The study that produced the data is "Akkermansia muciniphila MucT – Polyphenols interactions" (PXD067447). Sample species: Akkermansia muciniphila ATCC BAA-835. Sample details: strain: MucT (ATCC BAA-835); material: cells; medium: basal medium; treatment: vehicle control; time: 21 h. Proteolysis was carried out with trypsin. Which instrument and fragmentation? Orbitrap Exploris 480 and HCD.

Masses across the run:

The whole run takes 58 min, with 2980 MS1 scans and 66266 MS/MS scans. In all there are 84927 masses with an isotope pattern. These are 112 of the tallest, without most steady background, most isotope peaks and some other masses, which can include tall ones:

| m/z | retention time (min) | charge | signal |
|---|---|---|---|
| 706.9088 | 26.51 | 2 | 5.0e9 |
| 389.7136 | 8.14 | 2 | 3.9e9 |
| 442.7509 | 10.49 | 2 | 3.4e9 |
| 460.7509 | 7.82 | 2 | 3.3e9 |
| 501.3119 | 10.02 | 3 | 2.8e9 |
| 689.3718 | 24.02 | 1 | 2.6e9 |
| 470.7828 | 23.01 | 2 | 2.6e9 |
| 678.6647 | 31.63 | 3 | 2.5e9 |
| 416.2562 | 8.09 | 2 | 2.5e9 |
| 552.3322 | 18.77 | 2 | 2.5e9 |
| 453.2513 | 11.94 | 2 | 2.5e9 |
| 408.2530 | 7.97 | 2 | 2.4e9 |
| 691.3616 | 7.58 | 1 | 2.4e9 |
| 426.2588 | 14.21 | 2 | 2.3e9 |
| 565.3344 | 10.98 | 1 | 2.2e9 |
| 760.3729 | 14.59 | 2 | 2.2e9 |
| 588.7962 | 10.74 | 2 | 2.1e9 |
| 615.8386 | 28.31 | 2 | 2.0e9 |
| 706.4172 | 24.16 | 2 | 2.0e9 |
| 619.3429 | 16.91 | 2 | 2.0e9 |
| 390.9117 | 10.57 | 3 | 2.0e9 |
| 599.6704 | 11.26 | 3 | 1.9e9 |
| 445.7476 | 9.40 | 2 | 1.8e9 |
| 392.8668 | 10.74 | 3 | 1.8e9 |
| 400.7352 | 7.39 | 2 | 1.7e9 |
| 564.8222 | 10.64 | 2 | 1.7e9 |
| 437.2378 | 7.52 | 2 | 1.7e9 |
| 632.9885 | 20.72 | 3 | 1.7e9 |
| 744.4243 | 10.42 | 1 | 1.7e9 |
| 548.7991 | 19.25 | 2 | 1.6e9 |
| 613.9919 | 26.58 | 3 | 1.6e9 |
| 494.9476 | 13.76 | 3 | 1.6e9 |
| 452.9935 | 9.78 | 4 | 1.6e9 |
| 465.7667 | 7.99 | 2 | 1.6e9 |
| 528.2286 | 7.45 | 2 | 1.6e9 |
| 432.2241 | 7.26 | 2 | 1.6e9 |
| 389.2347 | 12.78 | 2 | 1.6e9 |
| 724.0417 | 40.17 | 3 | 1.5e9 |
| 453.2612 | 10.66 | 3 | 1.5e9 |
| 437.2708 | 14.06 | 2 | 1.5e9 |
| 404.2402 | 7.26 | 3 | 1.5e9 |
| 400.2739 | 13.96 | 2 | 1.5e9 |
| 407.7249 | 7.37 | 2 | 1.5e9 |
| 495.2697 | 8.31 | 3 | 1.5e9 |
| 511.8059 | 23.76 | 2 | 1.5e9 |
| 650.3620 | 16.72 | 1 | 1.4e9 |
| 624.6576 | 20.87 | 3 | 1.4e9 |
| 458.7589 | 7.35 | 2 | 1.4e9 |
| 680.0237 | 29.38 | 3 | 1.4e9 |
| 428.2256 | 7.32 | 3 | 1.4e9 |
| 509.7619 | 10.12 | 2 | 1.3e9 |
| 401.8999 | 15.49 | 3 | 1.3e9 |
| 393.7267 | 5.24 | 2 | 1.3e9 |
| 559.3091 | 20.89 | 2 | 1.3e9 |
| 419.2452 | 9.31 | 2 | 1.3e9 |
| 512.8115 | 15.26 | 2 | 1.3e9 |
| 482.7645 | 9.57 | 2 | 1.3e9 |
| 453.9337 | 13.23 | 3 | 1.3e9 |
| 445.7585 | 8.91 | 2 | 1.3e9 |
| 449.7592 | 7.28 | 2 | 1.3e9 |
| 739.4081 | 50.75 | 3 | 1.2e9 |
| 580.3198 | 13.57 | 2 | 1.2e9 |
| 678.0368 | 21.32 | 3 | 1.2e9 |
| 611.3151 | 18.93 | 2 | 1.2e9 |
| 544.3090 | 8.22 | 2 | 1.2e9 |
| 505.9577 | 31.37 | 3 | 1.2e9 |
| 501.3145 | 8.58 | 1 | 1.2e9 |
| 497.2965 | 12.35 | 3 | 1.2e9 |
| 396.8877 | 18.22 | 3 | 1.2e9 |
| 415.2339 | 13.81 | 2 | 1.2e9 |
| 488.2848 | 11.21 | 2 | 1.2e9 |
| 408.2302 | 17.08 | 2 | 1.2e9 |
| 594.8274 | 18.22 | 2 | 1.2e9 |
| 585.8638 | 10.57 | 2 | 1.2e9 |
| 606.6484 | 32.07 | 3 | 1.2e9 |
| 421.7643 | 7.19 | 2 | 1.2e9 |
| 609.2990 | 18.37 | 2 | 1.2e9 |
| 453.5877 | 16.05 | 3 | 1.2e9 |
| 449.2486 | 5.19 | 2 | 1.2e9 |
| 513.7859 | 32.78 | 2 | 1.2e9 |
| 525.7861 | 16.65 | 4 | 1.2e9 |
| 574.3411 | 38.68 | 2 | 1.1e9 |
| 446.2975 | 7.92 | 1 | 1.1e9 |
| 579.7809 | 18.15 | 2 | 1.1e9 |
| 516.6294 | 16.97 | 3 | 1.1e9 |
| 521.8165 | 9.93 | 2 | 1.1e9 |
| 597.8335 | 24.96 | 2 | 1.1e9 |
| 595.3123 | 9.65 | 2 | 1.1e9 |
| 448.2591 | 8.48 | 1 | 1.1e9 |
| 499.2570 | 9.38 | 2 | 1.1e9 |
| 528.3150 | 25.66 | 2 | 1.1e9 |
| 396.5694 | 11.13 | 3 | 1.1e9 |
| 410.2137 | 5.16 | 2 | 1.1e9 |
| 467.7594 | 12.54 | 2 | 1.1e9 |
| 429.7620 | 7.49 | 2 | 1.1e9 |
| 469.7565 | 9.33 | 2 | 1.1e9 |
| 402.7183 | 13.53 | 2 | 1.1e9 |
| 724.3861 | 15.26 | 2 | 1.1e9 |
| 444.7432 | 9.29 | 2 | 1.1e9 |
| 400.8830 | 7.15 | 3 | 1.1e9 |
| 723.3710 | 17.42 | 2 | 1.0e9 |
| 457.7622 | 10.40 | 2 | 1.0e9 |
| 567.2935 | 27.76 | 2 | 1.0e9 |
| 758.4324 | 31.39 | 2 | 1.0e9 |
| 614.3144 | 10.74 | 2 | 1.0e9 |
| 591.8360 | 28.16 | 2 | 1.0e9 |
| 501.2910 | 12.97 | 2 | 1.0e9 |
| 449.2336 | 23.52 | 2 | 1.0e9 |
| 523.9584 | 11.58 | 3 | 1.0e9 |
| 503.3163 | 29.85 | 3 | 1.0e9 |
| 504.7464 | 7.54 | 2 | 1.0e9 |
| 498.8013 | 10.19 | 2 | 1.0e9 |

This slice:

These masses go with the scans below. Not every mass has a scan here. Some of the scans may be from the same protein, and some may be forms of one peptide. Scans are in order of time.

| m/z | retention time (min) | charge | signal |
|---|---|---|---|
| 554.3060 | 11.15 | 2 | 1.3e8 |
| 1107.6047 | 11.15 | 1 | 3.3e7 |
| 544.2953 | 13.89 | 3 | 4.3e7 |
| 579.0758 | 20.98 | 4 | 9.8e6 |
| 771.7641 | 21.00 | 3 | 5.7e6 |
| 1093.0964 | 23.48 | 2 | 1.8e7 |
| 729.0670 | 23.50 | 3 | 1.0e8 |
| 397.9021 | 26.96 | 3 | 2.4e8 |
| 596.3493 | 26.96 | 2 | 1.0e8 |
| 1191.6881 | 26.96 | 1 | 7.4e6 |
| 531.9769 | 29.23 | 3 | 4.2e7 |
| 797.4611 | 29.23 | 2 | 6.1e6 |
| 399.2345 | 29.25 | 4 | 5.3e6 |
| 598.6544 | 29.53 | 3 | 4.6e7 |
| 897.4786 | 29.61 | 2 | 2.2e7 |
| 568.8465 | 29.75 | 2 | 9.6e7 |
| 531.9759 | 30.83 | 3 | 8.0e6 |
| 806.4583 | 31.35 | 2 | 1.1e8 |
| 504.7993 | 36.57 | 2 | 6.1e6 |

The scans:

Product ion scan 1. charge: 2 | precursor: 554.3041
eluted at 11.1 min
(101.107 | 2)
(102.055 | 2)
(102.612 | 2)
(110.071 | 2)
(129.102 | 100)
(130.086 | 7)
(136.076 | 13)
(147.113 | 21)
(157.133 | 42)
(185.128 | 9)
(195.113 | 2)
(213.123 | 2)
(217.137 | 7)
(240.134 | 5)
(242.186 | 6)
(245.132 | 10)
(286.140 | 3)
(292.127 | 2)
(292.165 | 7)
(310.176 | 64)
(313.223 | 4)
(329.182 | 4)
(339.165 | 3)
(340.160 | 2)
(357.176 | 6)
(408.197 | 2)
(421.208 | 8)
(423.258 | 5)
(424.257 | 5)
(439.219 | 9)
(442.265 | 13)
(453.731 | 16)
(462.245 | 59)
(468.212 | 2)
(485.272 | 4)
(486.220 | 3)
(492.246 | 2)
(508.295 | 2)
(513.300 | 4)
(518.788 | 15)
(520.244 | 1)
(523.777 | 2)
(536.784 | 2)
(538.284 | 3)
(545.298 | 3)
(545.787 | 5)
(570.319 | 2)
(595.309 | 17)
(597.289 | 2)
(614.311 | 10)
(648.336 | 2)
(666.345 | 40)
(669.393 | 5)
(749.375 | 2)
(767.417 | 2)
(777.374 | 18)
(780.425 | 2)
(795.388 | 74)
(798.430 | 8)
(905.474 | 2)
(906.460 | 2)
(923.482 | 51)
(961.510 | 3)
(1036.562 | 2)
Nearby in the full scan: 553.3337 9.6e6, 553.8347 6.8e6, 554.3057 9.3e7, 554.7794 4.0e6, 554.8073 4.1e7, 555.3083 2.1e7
Sequence: ALKEAGVEYK, highly likely, 90%
Matched peaks: K immonium (101.11) | E immonium (102.06) | y1-H2O (129.10) | y1-NH3 (130.09) | Y immonium (136.08) | y1 (147.11) | a2 (157.13) | b2 (185.13) | int(LK) (242.19) | int(GVE) (286.14) | y2-H2O (292.17) | y2 (310.18) | b3 (313.22) | int(KEA) (329.18) | int(EAGV) (357.18) | y3-H2O (421.21) | b4-H2O (424.26) | y3 (439.22) | b4 (442.27) | y8-NH3²⁺ (453.73) | y8²⁺ (462.25) | b5 (513.30) | y9²⁺ (518.79) | y4 (538.28) | p-H2O²⁺ (545.30) | p-NH3²⁺ (545.79) | b6 (570.32) | y5 (595.31) | y6-H2O (648.34) | y6 (666.35) | b7 (669.39) | y7-H2O (777.37) | b8-H2O (780.43) | y7 (795.39) | b8 (798.43) | y8-H2O (905.47) | y8-NH3 (906.46) | y8 (923.48) | y9 (1036.56)

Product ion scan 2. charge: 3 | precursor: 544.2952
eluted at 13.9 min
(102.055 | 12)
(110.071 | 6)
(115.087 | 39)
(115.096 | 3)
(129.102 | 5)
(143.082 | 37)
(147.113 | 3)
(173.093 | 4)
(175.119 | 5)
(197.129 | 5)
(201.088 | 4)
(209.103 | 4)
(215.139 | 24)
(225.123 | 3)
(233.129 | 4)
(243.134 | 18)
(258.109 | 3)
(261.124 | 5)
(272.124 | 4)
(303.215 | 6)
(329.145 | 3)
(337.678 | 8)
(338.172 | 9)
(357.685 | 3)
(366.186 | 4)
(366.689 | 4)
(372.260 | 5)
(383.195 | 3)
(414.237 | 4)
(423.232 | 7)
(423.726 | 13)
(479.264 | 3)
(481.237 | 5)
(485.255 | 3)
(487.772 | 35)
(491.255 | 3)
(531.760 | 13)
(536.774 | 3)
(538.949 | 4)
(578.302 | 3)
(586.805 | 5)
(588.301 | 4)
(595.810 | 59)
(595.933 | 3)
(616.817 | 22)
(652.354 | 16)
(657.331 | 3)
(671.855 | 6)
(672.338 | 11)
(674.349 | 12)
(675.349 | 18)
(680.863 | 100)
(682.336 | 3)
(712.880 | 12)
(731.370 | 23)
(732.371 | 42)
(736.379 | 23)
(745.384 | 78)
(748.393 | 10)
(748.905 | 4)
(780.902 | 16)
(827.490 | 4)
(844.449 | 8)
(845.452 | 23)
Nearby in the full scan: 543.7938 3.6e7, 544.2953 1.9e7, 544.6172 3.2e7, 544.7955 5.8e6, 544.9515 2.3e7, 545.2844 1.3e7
Sequence: not identified

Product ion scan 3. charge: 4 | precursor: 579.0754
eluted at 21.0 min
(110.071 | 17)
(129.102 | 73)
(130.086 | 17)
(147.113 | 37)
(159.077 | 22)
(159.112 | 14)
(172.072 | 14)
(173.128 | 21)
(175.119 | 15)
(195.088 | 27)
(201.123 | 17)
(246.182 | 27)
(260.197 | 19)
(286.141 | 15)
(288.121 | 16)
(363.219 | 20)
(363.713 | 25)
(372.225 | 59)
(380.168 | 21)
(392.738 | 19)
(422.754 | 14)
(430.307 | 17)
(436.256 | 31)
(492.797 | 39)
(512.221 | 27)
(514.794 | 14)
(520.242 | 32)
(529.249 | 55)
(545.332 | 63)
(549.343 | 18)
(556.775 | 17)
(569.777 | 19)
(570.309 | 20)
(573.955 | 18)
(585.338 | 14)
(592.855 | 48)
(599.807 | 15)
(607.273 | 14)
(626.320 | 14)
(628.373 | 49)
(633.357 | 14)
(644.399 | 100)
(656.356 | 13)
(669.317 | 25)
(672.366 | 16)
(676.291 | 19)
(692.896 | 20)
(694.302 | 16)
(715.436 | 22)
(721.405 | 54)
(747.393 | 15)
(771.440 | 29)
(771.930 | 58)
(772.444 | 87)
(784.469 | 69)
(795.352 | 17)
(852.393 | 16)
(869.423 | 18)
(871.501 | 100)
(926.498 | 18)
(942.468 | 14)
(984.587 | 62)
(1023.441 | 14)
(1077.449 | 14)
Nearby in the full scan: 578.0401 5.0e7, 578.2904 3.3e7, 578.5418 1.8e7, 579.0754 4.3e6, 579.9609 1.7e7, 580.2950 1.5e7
Sequence: KNKVDSVTGEASIISPGRVEVK, almost certain, 99%
Matched peaks: y1-H2O (129.10) | y1-NH3 (130.09) | y1 (147.11) | int(TG) (159.08) | int(VT-CO) (173.13) | int(VT) (201.12) | y2 (246.18) | int(TGE) (288.12) | y7²⁺ (392.74) | y8²⁺ (436.26) | y9²⁺ (492.80) | y10²⁺ (549.34) | b5 (585.34) | y11²⁺ (592.86) | b12-H2O²⁺ (599.81) | y12²⁺ (628.37) | b13-H2O²⁺ (656.36) | b6 (672.37) | y13²⁺ (692.90) | y14²⁺ (721.41) | b7 (771.44) | y15²⁺ (771.93) | y7 (784.47) | y8 (871.50) | y9 (984.59)
Likely also present: KFEDSSTGNGAVDAVIK, 3+, precursor 579.96. Ions: y2 (260.20) | b4 (520.24) | y5 (545.33) | b5 (607.27) | y6 (644.40) | b6 (694.30) | y7 (715.44) | b7 (795.35) | b10 (1023.44)

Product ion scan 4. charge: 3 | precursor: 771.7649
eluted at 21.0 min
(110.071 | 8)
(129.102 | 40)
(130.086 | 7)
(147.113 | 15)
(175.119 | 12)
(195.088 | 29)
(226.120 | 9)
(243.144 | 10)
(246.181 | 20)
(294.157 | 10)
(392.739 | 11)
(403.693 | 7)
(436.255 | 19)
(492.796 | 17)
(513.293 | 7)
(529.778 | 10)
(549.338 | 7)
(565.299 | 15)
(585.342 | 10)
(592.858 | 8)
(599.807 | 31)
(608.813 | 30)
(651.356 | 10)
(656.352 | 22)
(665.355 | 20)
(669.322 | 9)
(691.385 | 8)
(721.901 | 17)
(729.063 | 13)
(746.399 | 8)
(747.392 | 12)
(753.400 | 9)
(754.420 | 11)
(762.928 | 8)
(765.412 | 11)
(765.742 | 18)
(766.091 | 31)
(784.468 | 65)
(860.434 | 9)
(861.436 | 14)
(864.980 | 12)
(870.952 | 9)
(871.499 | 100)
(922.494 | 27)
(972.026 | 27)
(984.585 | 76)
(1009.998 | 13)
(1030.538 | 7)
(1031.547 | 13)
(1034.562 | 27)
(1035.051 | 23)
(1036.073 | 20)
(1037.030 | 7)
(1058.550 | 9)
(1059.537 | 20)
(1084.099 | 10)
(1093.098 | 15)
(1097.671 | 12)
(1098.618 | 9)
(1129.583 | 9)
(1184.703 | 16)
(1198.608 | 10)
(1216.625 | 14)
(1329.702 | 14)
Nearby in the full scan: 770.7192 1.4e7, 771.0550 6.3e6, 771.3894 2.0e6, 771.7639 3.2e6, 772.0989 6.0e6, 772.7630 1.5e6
Same neutral mass as scan 3, at another charge and at about the same time. The peaks in common include that scan's y7, y7²⁺, y8, y8²⁺, y9, y9²⁺, y10²⁺ and y11²⁺.
Sequence: KNKVDSVTGEASIISPGRVEVK, almost certain, 99%
Matched peaks: y1-H2O (129.10) | y1-NH3 (130.09) | y1 (147.11) | b2-NH3 (226.12) | b2 (243.14) | y2 (246.18) | y7²⁺ (392.74) | y8²⁺ (436.26) | y9²⁺ (492.80) | b10²⁺ (529.78) | y10²⁺ (549.34) | b11²⁺ (565.30) | b5 (585.34) | y11²⁺ (592.86) | b12-H2O²⁺ (599.81) | b12²⁺ (608.81) | b13-H2O²⁺ (656.35) | b13²⁺ (665.36) | b14²⁺ (721.90) | y21³⁺ (729.06) | b7-NH3 (754.42) | y15-H2O²⁺ (762.93) | b15²⁺ (765.41) | p-NH3³⁺ (766.09) | y7 (784.47) | y17²⁺ (864.98) | y8 (871.50) | y18²⁺ (922.49) | y19²⁺ (972.03) | y9 (984.59) | b20²⁺ (1034.56) | y20²⁺ (1036.07) | b10 (1058.55) | b21²⁺ (1084.10) | y21²⁺ (1093.10) | y10 (1097.67) | b11 (1129.58) | y11 (1184.70) | b12-H2O (1198.61) | b12 (1216.63) | b13 (1329.70)

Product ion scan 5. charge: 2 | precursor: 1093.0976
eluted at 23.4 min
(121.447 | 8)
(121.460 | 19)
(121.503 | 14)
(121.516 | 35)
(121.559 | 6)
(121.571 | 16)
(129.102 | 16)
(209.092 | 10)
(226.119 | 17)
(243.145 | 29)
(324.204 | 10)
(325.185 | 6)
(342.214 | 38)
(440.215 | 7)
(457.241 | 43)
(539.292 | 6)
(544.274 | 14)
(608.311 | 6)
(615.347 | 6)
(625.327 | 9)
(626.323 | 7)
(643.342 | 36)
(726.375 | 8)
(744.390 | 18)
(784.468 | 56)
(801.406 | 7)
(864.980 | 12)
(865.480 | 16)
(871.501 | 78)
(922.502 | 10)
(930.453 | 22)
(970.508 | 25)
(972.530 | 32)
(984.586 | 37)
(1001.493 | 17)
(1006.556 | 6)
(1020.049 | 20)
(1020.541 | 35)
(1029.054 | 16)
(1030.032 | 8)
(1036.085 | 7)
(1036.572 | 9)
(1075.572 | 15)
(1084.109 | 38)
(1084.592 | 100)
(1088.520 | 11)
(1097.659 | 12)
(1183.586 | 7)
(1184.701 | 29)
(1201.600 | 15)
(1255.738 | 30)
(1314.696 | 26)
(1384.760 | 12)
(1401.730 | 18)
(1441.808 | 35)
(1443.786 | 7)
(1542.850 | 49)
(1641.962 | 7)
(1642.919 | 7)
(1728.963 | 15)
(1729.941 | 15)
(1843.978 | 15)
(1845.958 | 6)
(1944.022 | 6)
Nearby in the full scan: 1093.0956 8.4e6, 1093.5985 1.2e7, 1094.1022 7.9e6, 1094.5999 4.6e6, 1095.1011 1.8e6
Against scan 3, this peptide measures about 128.09 Da lighter. Shared peaks include that scan's y7, y8 and y9. Moved by the same mass: scan 3's b5 to 457.24 (b4 here), b6 to 544.27 (b5 here), b7 to 643.34 (b6 here).
Sequence: NKVDSVTGEASIISPGRVEVK, almost certain, 99%
Matched peaks: y1-H2O (129.10) | b2-NH3 (226.12) | b2 (243.15) | b3-H2O (324.20) | b3-NH3 (325.19) | b3 (342.21) | b4-NH3 (440.22) | b4 (457.24) | int(PGRVE) (539.29) | b5 (544.27) | a6 (615.35) | b6-H2O (625.33) | b6 (643.34) | b7-H2O (726.38) | b7 (744.39) | y7 (784.47) | b8 (801.41) | y17²⁺ (864.98) | y17²⁺ isotope (865.48) | y8 (871.50) | b9 (930.45) | b19²⁺ (970.51) | y9 (984.59) | b10 (1001.49) | b20²⁺ (1020.05) | p-NH3²⁺ (1084.59) | b11 (1088.52) | y10 (1097.66) | b12-H2O (1183.59) | y11 (1184.70) | b12 (1201.60) | y12 (1255.74) | b13 (1314.70) | b14 (1401.73) | y14 (1441.81) | y15 (1542.85) | y17 (1728.96) | y18 (1843.98)

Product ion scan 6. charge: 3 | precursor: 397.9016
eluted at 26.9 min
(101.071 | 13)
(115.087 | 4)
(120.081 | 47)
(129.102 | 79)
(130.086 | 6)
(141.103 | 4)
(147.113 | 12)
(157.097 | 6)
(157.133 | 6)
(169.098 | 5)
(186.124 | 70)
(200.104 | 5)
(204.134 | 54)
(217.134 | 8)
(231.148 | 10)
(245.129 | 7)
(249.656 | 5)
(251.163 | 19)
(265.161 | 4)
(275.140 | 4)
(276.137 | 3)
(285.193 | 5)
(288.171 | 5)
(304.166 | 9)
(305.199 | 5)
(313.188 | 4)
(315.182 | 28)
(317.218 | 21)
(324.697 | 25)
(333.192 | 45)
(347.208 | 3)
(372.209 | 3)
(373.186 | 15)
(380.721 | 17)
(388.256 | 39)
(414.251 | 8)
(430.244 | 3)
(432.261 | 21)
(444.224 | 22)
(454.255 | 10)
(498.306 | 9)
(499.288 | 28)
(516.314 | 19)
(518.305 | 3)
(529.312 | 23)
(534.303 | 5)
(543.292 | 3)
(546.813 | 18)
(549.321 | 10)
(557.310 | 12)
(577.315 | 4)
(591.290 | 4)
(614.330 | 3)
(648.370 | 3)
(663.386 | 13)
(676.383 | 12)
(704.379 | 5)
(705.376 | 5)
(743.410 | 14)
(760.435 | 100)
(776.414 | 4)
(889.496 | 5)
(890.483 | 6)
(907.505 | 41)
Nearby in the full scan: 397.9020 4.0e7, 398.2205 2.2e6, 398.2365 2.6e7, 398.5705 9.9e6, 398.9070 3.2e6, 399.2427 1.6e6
Sequence: VGKFPFQAIGK, almost certain, 99%
Matched peaks: Q immonium (101.07) | F immonium (120.08) | a2 (129.10) | y1-NH3 (130.09) | y1 (147.11) | b2 (157.10) | y2-H2O (186.12) | int(QA) (200.10) | y2 (204.13) | int(FP-CO) (217.13) | int(FP) (245.13) | b5²⁺ (265.16) | int(FQ) (276.14) | b3 (285.19) | int(QAI) (313.19) | y3 (317.22) | int(GKF) (333.19) | y7-NH3²⁺ (372.21) | int(PFQ) (373.19) | y7²⁺ (380.72) | y4 (388.26) | b4-H2O (414.25) | int(GKFP) (430.24) | b4 (432.26) | int(PFQA) (444.22) | y8²⁺ (454.26) | y5-NH3 (499.29) | y5 (516.31) | y9²⁺ (518.31) | b5 (529.31) | y10²⁺ (546.81) | int(PFQAI) (557.31) | int(PFQAIG) (614.33) | y6 (663.39) | b6 (676.38) | y7-NH3 (743.41) | y7 (760.44) | y8-NH3 (890.48) | y8 (907.51)

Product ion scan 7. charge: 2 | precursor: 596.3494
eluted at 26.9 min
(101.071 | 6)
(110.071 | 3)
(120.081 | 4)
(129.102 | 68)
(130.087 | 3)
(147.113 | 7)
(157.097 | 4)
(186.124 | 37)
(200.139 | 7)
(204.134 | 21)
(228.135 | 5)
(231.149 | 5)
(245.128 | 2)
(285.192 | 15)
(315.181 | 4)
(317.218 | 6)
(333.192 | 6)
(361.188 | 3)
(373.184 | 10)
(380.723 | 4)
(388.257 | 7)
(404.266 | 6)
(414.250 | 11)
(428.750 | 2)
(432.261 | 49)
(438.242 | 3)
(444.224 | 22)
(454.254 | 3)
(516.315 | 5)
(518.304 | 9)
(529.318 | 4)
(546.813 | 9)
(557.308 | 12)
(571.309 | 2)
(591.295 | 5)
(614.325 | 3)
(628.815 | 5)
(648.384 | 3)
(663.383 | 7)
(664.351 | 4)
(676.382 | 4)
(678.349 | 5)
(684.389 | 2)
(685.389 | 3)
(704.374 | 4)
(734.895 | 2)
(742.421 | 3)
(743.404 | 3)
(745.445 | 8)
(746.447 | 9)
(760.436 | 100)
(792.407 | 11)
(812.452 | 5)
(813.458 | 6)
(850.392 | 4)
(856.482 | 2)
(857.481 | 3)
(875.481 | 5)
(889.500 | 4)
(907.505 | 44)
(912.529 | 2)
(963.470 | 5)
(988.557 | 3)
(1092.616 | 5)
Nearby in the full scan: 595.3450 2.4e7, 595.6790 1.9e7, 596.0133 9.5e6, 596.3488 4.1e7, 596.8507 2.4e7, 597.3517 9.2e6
The same neutral mass as scan 6, at another charge and at about the same time. The peaks in common include scan 6's y5, y6, y7, y7²⁺, y8, y8²⁺, y9²⁺ and y10²⁺.
Sequence: VGKFPFQAIGK, almost certain, 99%
Matched peaks: Q immonium (101.07) | F immonium (120.08) | a2 (129.10) | y1-NH3 (130.09) | y1 (147.11) | b2 (157.10) | y2-H2O (186.12) | y2 (204.13) | int(FP) (245.13) | b3 (285.19) | y3 (317.22) | int(GKF) (333.19) | int(PFQ) (373.18) | y7²⁺ (380.72) | y4 (388.26) | a4 (404.27) | b4-H2O (414.25) | b4 (432.26) | b8²⁺ (438.24) | int(PFQA) (444.22) | y8²⁺ (454.25) | y5 (516.32) | y9²⁺ (518.30) | b5 (529.32) | y10²⁺ (546.81) | int(PFQAI) (557.31) | int(PFQAIG) (614.33) | a6 (648.38) | y6 (663.38) | b6 (676.38) | y7-NH3 (743.40) | y7 (760.44) | b8 (875.48) | y8 (907.51) | b9 (988.56) | y10 (1092.62)
Likely also present: KAEEILAGVQPTVTSIK, 3+, precursor 595.35. Ions: b2 (200.14) | b5 (571.31) | b6 (684.39) | y7 (745.45) | b8 (812.45)

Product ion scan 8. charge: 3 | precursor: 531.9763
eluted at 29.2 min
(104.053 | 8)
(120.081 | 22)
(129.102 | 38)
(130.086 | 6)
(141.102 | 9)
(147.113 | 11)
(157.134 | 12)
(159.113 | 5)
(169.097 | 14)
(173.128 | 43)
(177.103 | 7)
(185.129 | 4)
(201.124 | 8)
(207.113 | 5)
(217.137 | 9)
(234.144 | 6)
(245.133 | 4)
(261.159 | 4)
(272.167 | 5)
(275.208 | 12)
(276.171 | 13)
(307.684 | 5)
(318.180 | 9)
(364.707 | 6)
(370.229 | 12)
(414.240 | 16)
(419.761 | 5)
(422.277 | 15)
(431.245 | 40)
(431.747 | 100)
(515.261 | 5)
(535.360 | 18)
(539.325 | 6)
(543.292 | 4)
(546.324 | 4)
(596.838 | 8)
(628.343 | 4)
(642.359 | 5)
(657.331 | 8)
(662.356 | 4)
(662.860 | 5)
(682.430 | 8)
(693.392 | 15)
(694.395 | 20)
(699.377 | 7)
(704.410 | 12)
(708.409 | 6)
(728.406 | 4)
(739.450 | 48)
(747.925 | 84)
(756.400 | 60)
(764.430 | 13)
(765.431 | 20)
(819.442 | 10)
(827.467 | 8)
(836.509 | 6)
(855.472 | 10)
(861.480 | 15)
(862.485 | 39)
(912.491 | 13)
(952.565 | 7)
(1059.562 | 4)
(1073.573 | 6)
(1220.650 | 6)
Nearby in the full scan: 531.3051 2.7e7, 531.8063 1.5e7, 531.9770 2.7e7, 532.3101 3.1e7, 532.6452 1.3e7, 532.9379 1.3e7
Sequence: VSDRLAGGVGFLFKK, almost certain, 99%
Matched peaks: F immonium (120.08) | y1-H2O (129.10) | y1-NH3 (130.09) | y1 (147.11) | a2 (159.11) | b2-H2O (169.10) | y2 (275.21) | int(GFL) (318.18) | y6²⁺ (370.23) | y7²⁺ (419.76) | y3 (422.28) | y4 (535.36) | b6 (642.36) | y5 (682.43) | b7 (699.38) | y13²⁺ (704.41) | a8 (728.41) | y6 (739.45) | y14²⁺ (747.93) | b8 (756.40) | b9 (855.47) | b10 (912.49) | y9 (952.57) | b11 (1059.56)
Likely also present: SIPAFQALSK, 2+, precursor 531.31. Ions: b2 (201.12) | y2 (234.14) | y5 (546.32) | y6 (693.39) | y7 (764.43) | y8 (861.48)

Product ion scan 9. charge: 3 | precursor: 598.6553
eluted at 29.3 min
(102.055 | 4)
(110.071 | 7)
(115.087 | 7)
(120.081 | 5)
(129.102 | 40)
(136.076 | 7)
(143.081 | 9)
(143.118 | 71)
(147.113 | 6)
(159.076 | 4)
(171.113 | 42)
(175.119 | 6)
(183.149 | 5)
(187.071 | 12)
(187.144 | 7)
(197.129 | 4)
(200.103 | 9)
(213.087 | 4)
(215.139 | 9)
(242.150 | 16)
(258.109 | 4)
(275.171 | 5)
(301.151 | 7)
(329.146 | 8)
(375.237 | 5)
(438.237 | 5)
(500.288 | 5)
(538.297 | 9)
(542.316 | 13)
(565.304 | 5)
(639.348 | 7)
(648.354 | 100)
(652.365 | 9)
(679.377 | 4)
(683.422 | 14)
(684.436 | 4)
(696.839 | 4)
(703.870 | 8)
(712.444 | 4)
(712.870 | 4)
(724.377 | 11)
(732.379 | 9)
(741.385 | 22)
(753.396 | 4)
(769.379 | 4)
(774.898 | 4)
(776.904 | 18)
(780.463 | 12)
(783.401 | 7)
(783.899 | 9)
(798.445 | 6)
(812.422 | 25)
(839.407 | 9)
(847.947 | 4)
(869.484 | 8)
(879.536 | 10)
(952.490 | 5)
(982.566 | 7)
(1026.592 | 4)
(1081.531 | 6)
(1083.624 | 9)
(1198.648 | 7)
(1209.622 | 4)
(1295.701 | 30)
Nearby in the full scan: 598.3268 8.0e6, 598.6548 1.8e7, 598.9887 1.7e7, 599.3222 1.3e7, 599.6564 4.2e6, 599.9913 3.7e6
Sequence: AVAAGEPDGFVKTLYGAK, almost certain, 99%
Matched peaks: E immonium (102.06) | int(AA-CO) (115.09) | F immonium (120.08) | y1-H2O (129.10) | Y immonium (136.08) | int(AA) (143.08) | a2 (143.12) | y1 (147.11) | int(GE-CO) (159.08) | b2 (171.11) | int(GE) (187.07) | int(AAG) (200.10) | int(PD) (213.09) | b3 (242.15) | int(AGE) (258.11) | y3 (275.17) | int(AAGE) (329.15) | int(FVK) (375.24) | y4 (438.24) | y10²⁺ (542.32) | y12-H2O²⁺ (639.35) | y12²⁺ (648.35) | y6 (652.37) | y13-H2O²⁺ (703.87) | y13²⁺ (712.87) | y14-H2O²⁺ (732.38) | y14²⁺ (741.39) | y15²⁺ (776.90) | y7 (780.46) | y16²⁺ (812.42) | y8 (879.54) | y9 (1026.59) | y10 (1083.62) | y11 (1198.65) | y12 (1295.70)
Likely also present: TLLADPVAAAVR, 2+, precursor 598.85. Ions: y1 (175.12) | b2 (215.14) | y7 (683.42) | y8 (798.45) | y9 (869.48) | y10 (982.57)

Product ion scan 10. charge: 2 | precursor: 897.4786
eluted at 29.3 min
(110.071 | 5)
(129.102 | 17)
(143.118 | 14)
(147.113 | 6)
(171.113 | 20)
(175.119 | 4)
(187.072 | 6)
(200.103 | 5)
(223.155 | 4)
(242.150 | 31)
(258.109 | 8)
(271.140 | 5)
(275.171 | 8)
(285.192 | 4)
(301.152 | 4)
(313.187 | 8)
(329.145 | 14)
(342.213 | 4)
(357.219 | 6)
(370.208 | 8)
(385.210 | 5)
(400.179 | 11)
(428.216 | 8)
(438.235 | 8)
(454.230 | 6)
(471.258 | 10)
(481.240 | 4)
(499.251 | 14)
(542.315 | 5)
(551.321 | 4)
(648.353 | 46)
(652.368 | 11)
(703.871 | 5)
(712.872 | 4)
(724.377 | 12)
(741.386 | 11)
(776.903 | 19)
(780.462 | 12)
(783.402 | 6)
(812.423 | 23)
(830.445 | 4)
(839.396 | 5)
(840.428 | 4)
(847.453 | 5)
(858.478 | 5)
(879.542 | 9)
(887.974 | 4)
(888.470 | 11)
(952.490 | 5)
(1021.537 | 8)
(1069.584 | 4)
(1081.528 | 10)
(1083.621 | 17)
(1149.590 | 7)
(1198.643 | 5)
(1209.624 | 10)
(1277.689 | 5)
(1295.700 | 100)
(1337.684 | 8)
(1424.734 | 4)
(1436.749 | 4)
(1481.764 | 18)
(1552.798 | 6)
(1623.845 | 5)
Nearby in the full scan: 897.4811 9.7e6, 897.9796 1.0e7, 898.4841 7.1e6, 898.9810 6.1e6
Same neutral mass as scan 9, at another charge and at about the same time. Shared peaks include that scan's y10²⁺, y11, y12, y12²⁺, y13²⁺, y14²⁺, y15²⁺ and y16²⁺.
Sequence: AVAAGEPDGFVKTLYGAK, almost certain, 99%
Matched peaks: y1-H2O (129.10) | a2 (143.12) | y1 (147.11) | b2 (171.11) | int(GE) (187.07) | int(AAG) (200.10) | b3 (242.15) | int(AGE) (258.11) | y3 (275.17) | a4 (285.19) | b4 (313.19) | int(AAGE) (329.15) | a5 (342.21) | b5 (370.21) | y4 (438.24) | a6 (471.26) | b6-H2O (481.24) | b6 (499.25) | y10²⁺ (542.32) | y5 (551.32) | y12²⁺ (648.35) | y6 (652.37) | y13-H2O²⁺ (703.87) | y13²⁺ (712.87) | y14²⁺ (741.39) | y15²⁺ (776.90) | y7 (780.46) | y16²⁺ (812.42) | p-H2O²⁺ (888.47) | y10 (1083.62) | y11 (1198.64) | y12-H2O (1277.69) | y12 (1295.70) | y13 (1424.73) | y14 (1481.76) | y15 (1552.80) | y16 (1623.85)

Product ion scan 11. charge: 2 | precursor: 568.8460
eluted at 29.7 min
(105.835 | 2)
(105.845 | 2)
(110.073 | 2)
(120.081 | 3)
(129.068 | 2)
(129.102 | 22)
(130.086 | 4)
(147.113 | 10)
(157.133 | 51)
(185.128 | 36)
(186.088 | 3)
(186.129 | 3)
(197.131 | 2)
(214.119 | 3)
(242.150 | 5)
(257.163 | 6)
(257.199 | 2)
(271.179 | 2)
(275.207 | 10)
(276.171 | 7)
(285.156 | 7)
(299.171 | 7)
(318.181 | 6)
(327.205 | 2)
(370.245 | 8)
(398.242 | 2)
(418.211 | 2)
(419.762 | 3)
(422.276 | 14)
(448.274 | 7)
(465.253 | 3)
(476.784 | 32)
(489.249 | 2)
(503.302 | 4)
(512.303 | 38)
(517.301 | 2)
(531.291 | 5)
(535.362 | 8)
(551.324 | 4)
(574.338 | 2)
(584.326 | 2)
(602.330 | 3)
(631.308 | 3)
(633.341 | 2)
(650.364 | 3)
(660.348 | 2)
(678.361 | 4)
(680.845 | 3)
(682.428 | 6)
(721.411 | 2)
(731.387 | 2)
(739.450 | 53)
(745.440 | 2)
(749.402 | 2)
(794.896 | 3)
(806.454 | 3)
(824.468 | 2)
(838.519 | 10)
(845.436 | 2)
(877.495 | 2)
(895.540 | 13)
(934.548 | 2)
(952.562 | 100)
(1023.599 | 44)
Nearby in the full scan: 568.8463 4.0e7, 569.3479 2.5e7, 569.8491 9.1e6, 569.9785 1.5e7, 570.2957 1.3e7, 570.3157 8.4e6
Compared with scan 8, this peptide measures about 457.23 Da lighter. The peaks in common include scan 8's y1, y2, y3, y4, y5, y6, y7²⁺ and y9. Shifted by that mass: that scan's b6 to 185.13 (b2 here), b7 to 242.15 (b3 here), b8 to 299.17 (b4 here), b9 to 398.24 (b5 here), b11 to 602.33 (b7 here).
Sequence: LAGGVGFLFKK, almost certain, 99%
Matched peaks: F immonium (120.08) | int(AG) (129.07) | y1-H2O (129.10) | y1-NH3 (130.09) | y1 (147.11) | a2 (157.13) | b2 (185.13) | int(AGG) (186.09) | int(GGV) (214.12) | b3 (242.15) | y2-H2O (257.20) | y2 (275.21) | int(FK) (276.17) | int(AGGV) (285.16) | b4 (299.17) | int(GFL) (318.18) | a5 (370.25) | b5 (398.24) | y7²⁺ (419.76) | y3 (422.28) | y8²⁺ (448.27) | int(GFLF) (465.25) | y9²⁺ (476.78) | y10²⁺ (512.30) | y4 (535.36) | a7 (574.34) | b7 (602.33) | y5 (682.43) | y6 (739.45) | y7 (838.52) | y8 (895.54) | y9 (952.56) | y10 (1023.60)

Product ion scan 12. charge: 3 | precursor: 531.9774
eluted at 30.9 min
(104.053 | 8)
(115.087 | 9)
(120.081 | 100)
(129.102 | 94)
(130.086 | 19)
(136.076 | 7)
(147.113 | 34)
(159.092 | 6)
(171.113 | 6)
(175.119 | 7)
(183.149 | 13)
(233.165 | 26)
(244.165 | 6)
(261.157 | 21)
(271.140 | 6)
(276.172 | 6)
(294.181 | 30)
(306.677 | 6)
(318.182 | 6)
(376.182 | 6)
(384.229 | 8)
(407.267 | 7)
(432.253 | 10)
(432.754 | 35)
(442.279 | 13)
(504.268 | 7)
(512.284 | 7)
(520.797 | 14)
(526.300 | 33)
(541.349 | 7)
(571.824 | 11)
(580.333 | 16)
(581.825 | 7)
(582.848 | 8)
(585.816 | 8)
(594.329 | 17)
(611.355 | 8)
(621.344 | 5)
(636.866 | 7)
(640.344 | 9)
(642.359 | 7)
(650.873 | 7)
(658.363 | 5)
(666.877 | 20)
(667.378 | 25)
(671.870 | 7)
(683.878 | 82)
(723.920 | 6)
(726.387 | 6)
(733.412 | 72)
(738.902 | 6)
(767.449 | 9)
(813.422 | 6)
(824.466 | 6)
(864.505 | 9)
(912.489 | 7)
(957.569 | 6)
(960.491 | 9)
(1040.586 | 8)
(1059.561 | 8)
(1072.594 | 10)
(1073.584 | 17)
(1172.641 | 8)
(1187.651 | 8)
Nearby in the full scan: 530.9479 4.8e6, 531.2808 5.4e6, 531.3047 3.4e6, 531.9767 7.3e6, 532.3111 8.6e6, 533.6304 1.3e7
Sequence: KVSDRLAGGVGFLFK, almost certain, 99%
Matched peaks: F immonium (120.08) | y1-H2O (129.10) | y1-NH3 (130.09) | y1 (147.11) | int(GGVG) (271.14) | y2-H2O (276.17) | y2 (294.18) | int(GFL) (318.18) | y7²⁺ (384.23) | y3 (407.27) | b11-NH3²⁺ (512.28) | b11²⁺ (520.80) | p-NH3³⁺ (526.30) | y11²⁺ (582.85) | b12-NH3²⁺ (585.82) | b12²⁺ (594.33) | y5 (611.36) | b13-NH3²⁺ (642.36) | b13²⁺ (650.87) | y13²⁺ (683.88) | y14²⁺ (733.41) | y7 (767.45) | y8 (824.47) | b11 (1040.59) | b12 (1187.65)

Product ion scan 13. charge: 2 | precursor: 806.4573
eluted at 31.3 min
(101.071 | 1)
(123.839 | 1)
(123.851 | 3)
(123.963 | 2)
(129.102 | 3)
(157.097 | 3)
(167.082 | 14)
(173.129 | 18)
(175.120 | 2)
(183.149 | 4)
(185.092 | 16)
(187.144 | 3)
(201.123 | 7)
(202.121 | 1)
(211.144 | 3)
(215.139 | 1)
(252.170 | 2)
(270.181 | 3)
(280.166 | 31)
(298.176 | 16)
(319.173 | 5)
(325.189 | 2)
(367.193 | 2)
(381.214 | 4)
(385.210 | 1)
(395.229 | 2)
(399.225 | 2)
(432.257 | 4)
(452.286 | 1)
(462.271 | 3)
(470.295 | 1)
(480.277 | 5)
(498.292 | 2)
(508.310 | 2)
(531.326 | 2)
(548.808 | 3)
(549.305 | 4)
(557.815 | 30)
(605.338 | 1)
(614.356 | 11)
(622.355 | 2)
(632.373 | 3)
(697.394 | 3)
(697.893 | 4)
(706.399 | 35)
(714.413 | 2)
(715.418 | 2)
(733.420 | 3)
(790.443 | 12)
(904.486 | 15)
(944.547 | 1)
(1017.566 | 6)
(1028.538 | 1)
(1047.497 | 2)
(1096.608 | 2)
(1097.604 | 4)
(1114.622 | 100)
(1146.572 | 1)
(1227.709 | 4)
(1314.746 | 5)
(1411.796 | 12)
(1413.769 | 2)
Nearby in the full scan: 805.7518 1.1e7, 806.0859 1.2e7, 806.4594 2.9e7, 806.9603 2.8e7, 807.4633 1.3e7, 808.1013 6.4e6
Sequence: TVPSLPLNGTTVIGSR, almost certain, 99%
Matched peaks: int(PS-CO) (157.10) | int(PS-H2O) (167.08) | a2 (173.13) | y1 (175.12) | int(LP-CO) (183.15) | int(PS) (185.09) | b2 (201.12) | int(LP) (211.14) | a3 (270.18) | b3-H2O (280.17) | b3 (298.18) | y3 (319.17) | int(PLN) (325.19) | b4 (385.21) | int(PSLP) (395.23) | y4 (432.26) | a5 (470.30) | b5-H2O (480.28) | b5 (498.29) | int(PSLPL) (508.31) | y5 (531.33) | y11-H2O²⁺ (548.81) | y11-NH3²⁺ (549.31) | y11²⁺ (557.82) | y12²⁺ (614.36) | int(PSLPLN) (622.36) | y6 (632.37) | y14-H2O²⁺ (697.39) | y14-NH3²⁺ (697.89) | y14²⁺ (706.40) | y7 (733.42) | y8 (790.44) | y9 (904.49) | y10 (1017.57) | y11-H2O (1096.61) | y11-NH3 (1097.60) | y11 (1114.62) | y12 (1227.71) | y13 (1314.75) | y14 (1411.80)

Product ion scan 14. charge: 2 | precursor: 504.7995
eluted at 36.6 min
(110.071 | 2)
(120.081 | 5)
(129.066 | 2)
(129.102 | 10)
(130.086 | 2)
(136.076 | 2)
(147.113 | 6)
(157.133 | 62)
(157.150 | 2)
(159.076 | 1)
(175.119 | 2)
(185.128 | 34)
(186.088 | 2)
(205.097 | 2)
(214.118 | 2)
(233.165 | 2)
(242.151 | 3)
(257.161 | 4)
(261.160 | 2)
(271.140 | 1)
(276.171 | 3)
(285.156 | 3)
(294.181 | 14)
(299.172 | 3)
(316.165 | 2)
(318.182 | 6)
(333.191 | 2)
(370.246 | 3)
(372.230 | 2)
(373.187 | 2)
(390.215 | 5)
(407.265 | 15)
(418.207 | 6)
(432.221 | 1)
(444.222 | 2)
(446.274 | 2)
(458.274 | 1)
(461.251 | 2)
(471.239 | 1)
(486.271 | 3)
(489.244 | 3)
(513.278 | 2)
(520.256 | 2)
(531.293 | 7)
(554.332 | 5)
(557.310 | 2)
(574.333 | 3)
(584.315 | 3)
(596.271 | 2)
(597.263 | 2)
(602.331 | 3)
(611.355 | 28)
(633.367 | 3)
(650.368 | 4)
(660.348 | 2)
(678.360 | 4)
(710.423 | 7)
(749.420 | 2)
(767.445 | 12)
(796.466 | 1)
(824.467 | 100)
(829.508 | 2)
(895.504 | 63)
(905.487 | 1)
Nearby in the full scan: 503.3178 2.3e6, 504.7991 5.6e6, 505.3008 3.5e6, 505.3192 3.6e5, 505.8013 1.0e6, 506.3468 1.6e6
Against scan 11, the neutral mass is about 128.09 Da lighter. Shared peaks include that scan's b2, b3, b4, b7 and y1. Moved by the same mass: that scan's y3 to 294.18 (y2 here), y4 to 407.27 (y3 here), y5 to 554.33 (y4 here), y6 to 611.36 (y5 here), y7 to 710.42 (y6 here).
Sequence: LAGGVGFLFK, almost certain, 99%
Matched peaks: F immonium (120.08) | int(AG) (129.07) | y1-H2O (129.10) | y1-NH3 (130.09) | y1 (147.11) | a2 (157.13) | b2 (185.13) | int(AGG) (186.09) | int(GF) (205.10) | int(GGV) (214.12) | int(FL-CO) (233.17) | b3 (242.15) | int(FL) (261.16) | int(GGVG) (271.14) | y2-H2O (276.17) | int(AGGV) (285.16) | y2 (294.18) | b4 (299.17) | int(GFL) (318.18) | y3 (407.27) | y4 (554.33) | a7 (574.33) | b7-H2O (584.32) | b7 (602.33) | y5 (611.36) | y6 (710.42) | y7 (767.45) | y8 (824.47) | y9 (895.50)

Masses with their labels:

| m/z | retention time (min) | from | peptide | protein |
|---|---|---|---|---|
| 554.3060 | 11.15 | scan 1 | ALKEAGVEYK | Dihydrolipoyl dehydrogenase (B2UM63) |
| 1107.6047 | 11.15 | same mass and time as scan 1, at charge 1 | ALKEAGVEYK | Dihydrolipoyl dehydrogenase (B2UM63) |
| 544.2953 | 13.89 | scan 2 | unknown | - |
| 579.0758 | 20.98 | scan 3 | KNKVDSVTGEASIISPGRVEVK | Dihydrolipoyl dehydrogenase (B2UM63) |
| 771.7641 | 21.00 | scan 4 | KNKVDSVTGEASIISPGRVEVK | Dihydrolipoyl dehydrogenase (B2UM63) |
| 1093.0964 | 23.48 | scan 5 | NKVDSVTGEASIISPGRVEVK | Dihydrolipoyl dehydrogenase (B2UM63) |
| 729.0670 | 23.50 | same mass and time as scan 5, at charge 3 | NKVDSVTGEASIISPGRVEVK | Dihydrolipoyl dehydrogenase (B2UM63) |
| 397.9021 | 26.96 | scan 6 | VGKFPFQAIGK | Dihydrolipoyl dehydrogenase (B2UM63) |
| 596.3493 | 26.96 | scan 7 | VGKFPFQAIGK | Dihydrolipoyl dehydrogenase (B2UM63) |
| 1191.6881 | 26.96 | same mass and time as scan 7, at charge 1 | VGKFPFQAIGK | Dihydrolipoyl dehydrogenase (B2UM63) |
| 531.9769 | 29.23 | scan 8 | VSDRLAGGVGFLFKK | Dihydrolipoyl dehydrogenase (B2UM63) |
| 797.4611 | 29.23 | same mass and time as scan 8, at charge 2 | VSDRLAGGVGFLFKK | Dihydrolipoyl dehydrogenase (B2UM63) |
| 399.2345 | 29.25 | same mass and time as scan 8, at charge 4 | VSDRLAGGVGFLFKK | Dihydrolipoyl dehydrogenase (B2UM63) |
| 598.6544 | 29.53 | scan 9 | AVAAGEPDGFVKTLYGAK | Dihydrolipoyl dehydrogenase (B2UM63) |
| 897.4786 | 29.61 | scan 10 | AVAAGEPDGFVKTLYGAK | Dihydrolipoyl dehydrogenase (B2UM63) |
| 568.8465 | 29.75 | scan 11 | LAGGVGFLFKK | Dihydrolipoyl dehydrogenase (B2UM63) |
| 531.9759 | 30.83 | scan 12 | KVSDRLAGGVGFLFK | Dihydrolipoyl dehydrogenase (B2UM63) |
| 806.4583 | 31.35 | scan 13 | TVPSLPLNGTTVIGSR | Dihydrolipoyl dehydrogenase (B2UM63) |
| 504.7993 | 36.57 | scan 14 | LAGGVGFLFK | Dihydrolipoyl dehydrogenase (B2UM63) |

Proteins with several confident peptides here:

- Scans 1, 3, 4, 5, 6, 7, 8, 9, 10, 11, 12, 13 and 14: 10 peptides of Dihydrolipoyl dehydrogenase (Amuc_1689, B2UM63). These scans cover residues 88-124, 148-163 and 362-400 of its 462 residues.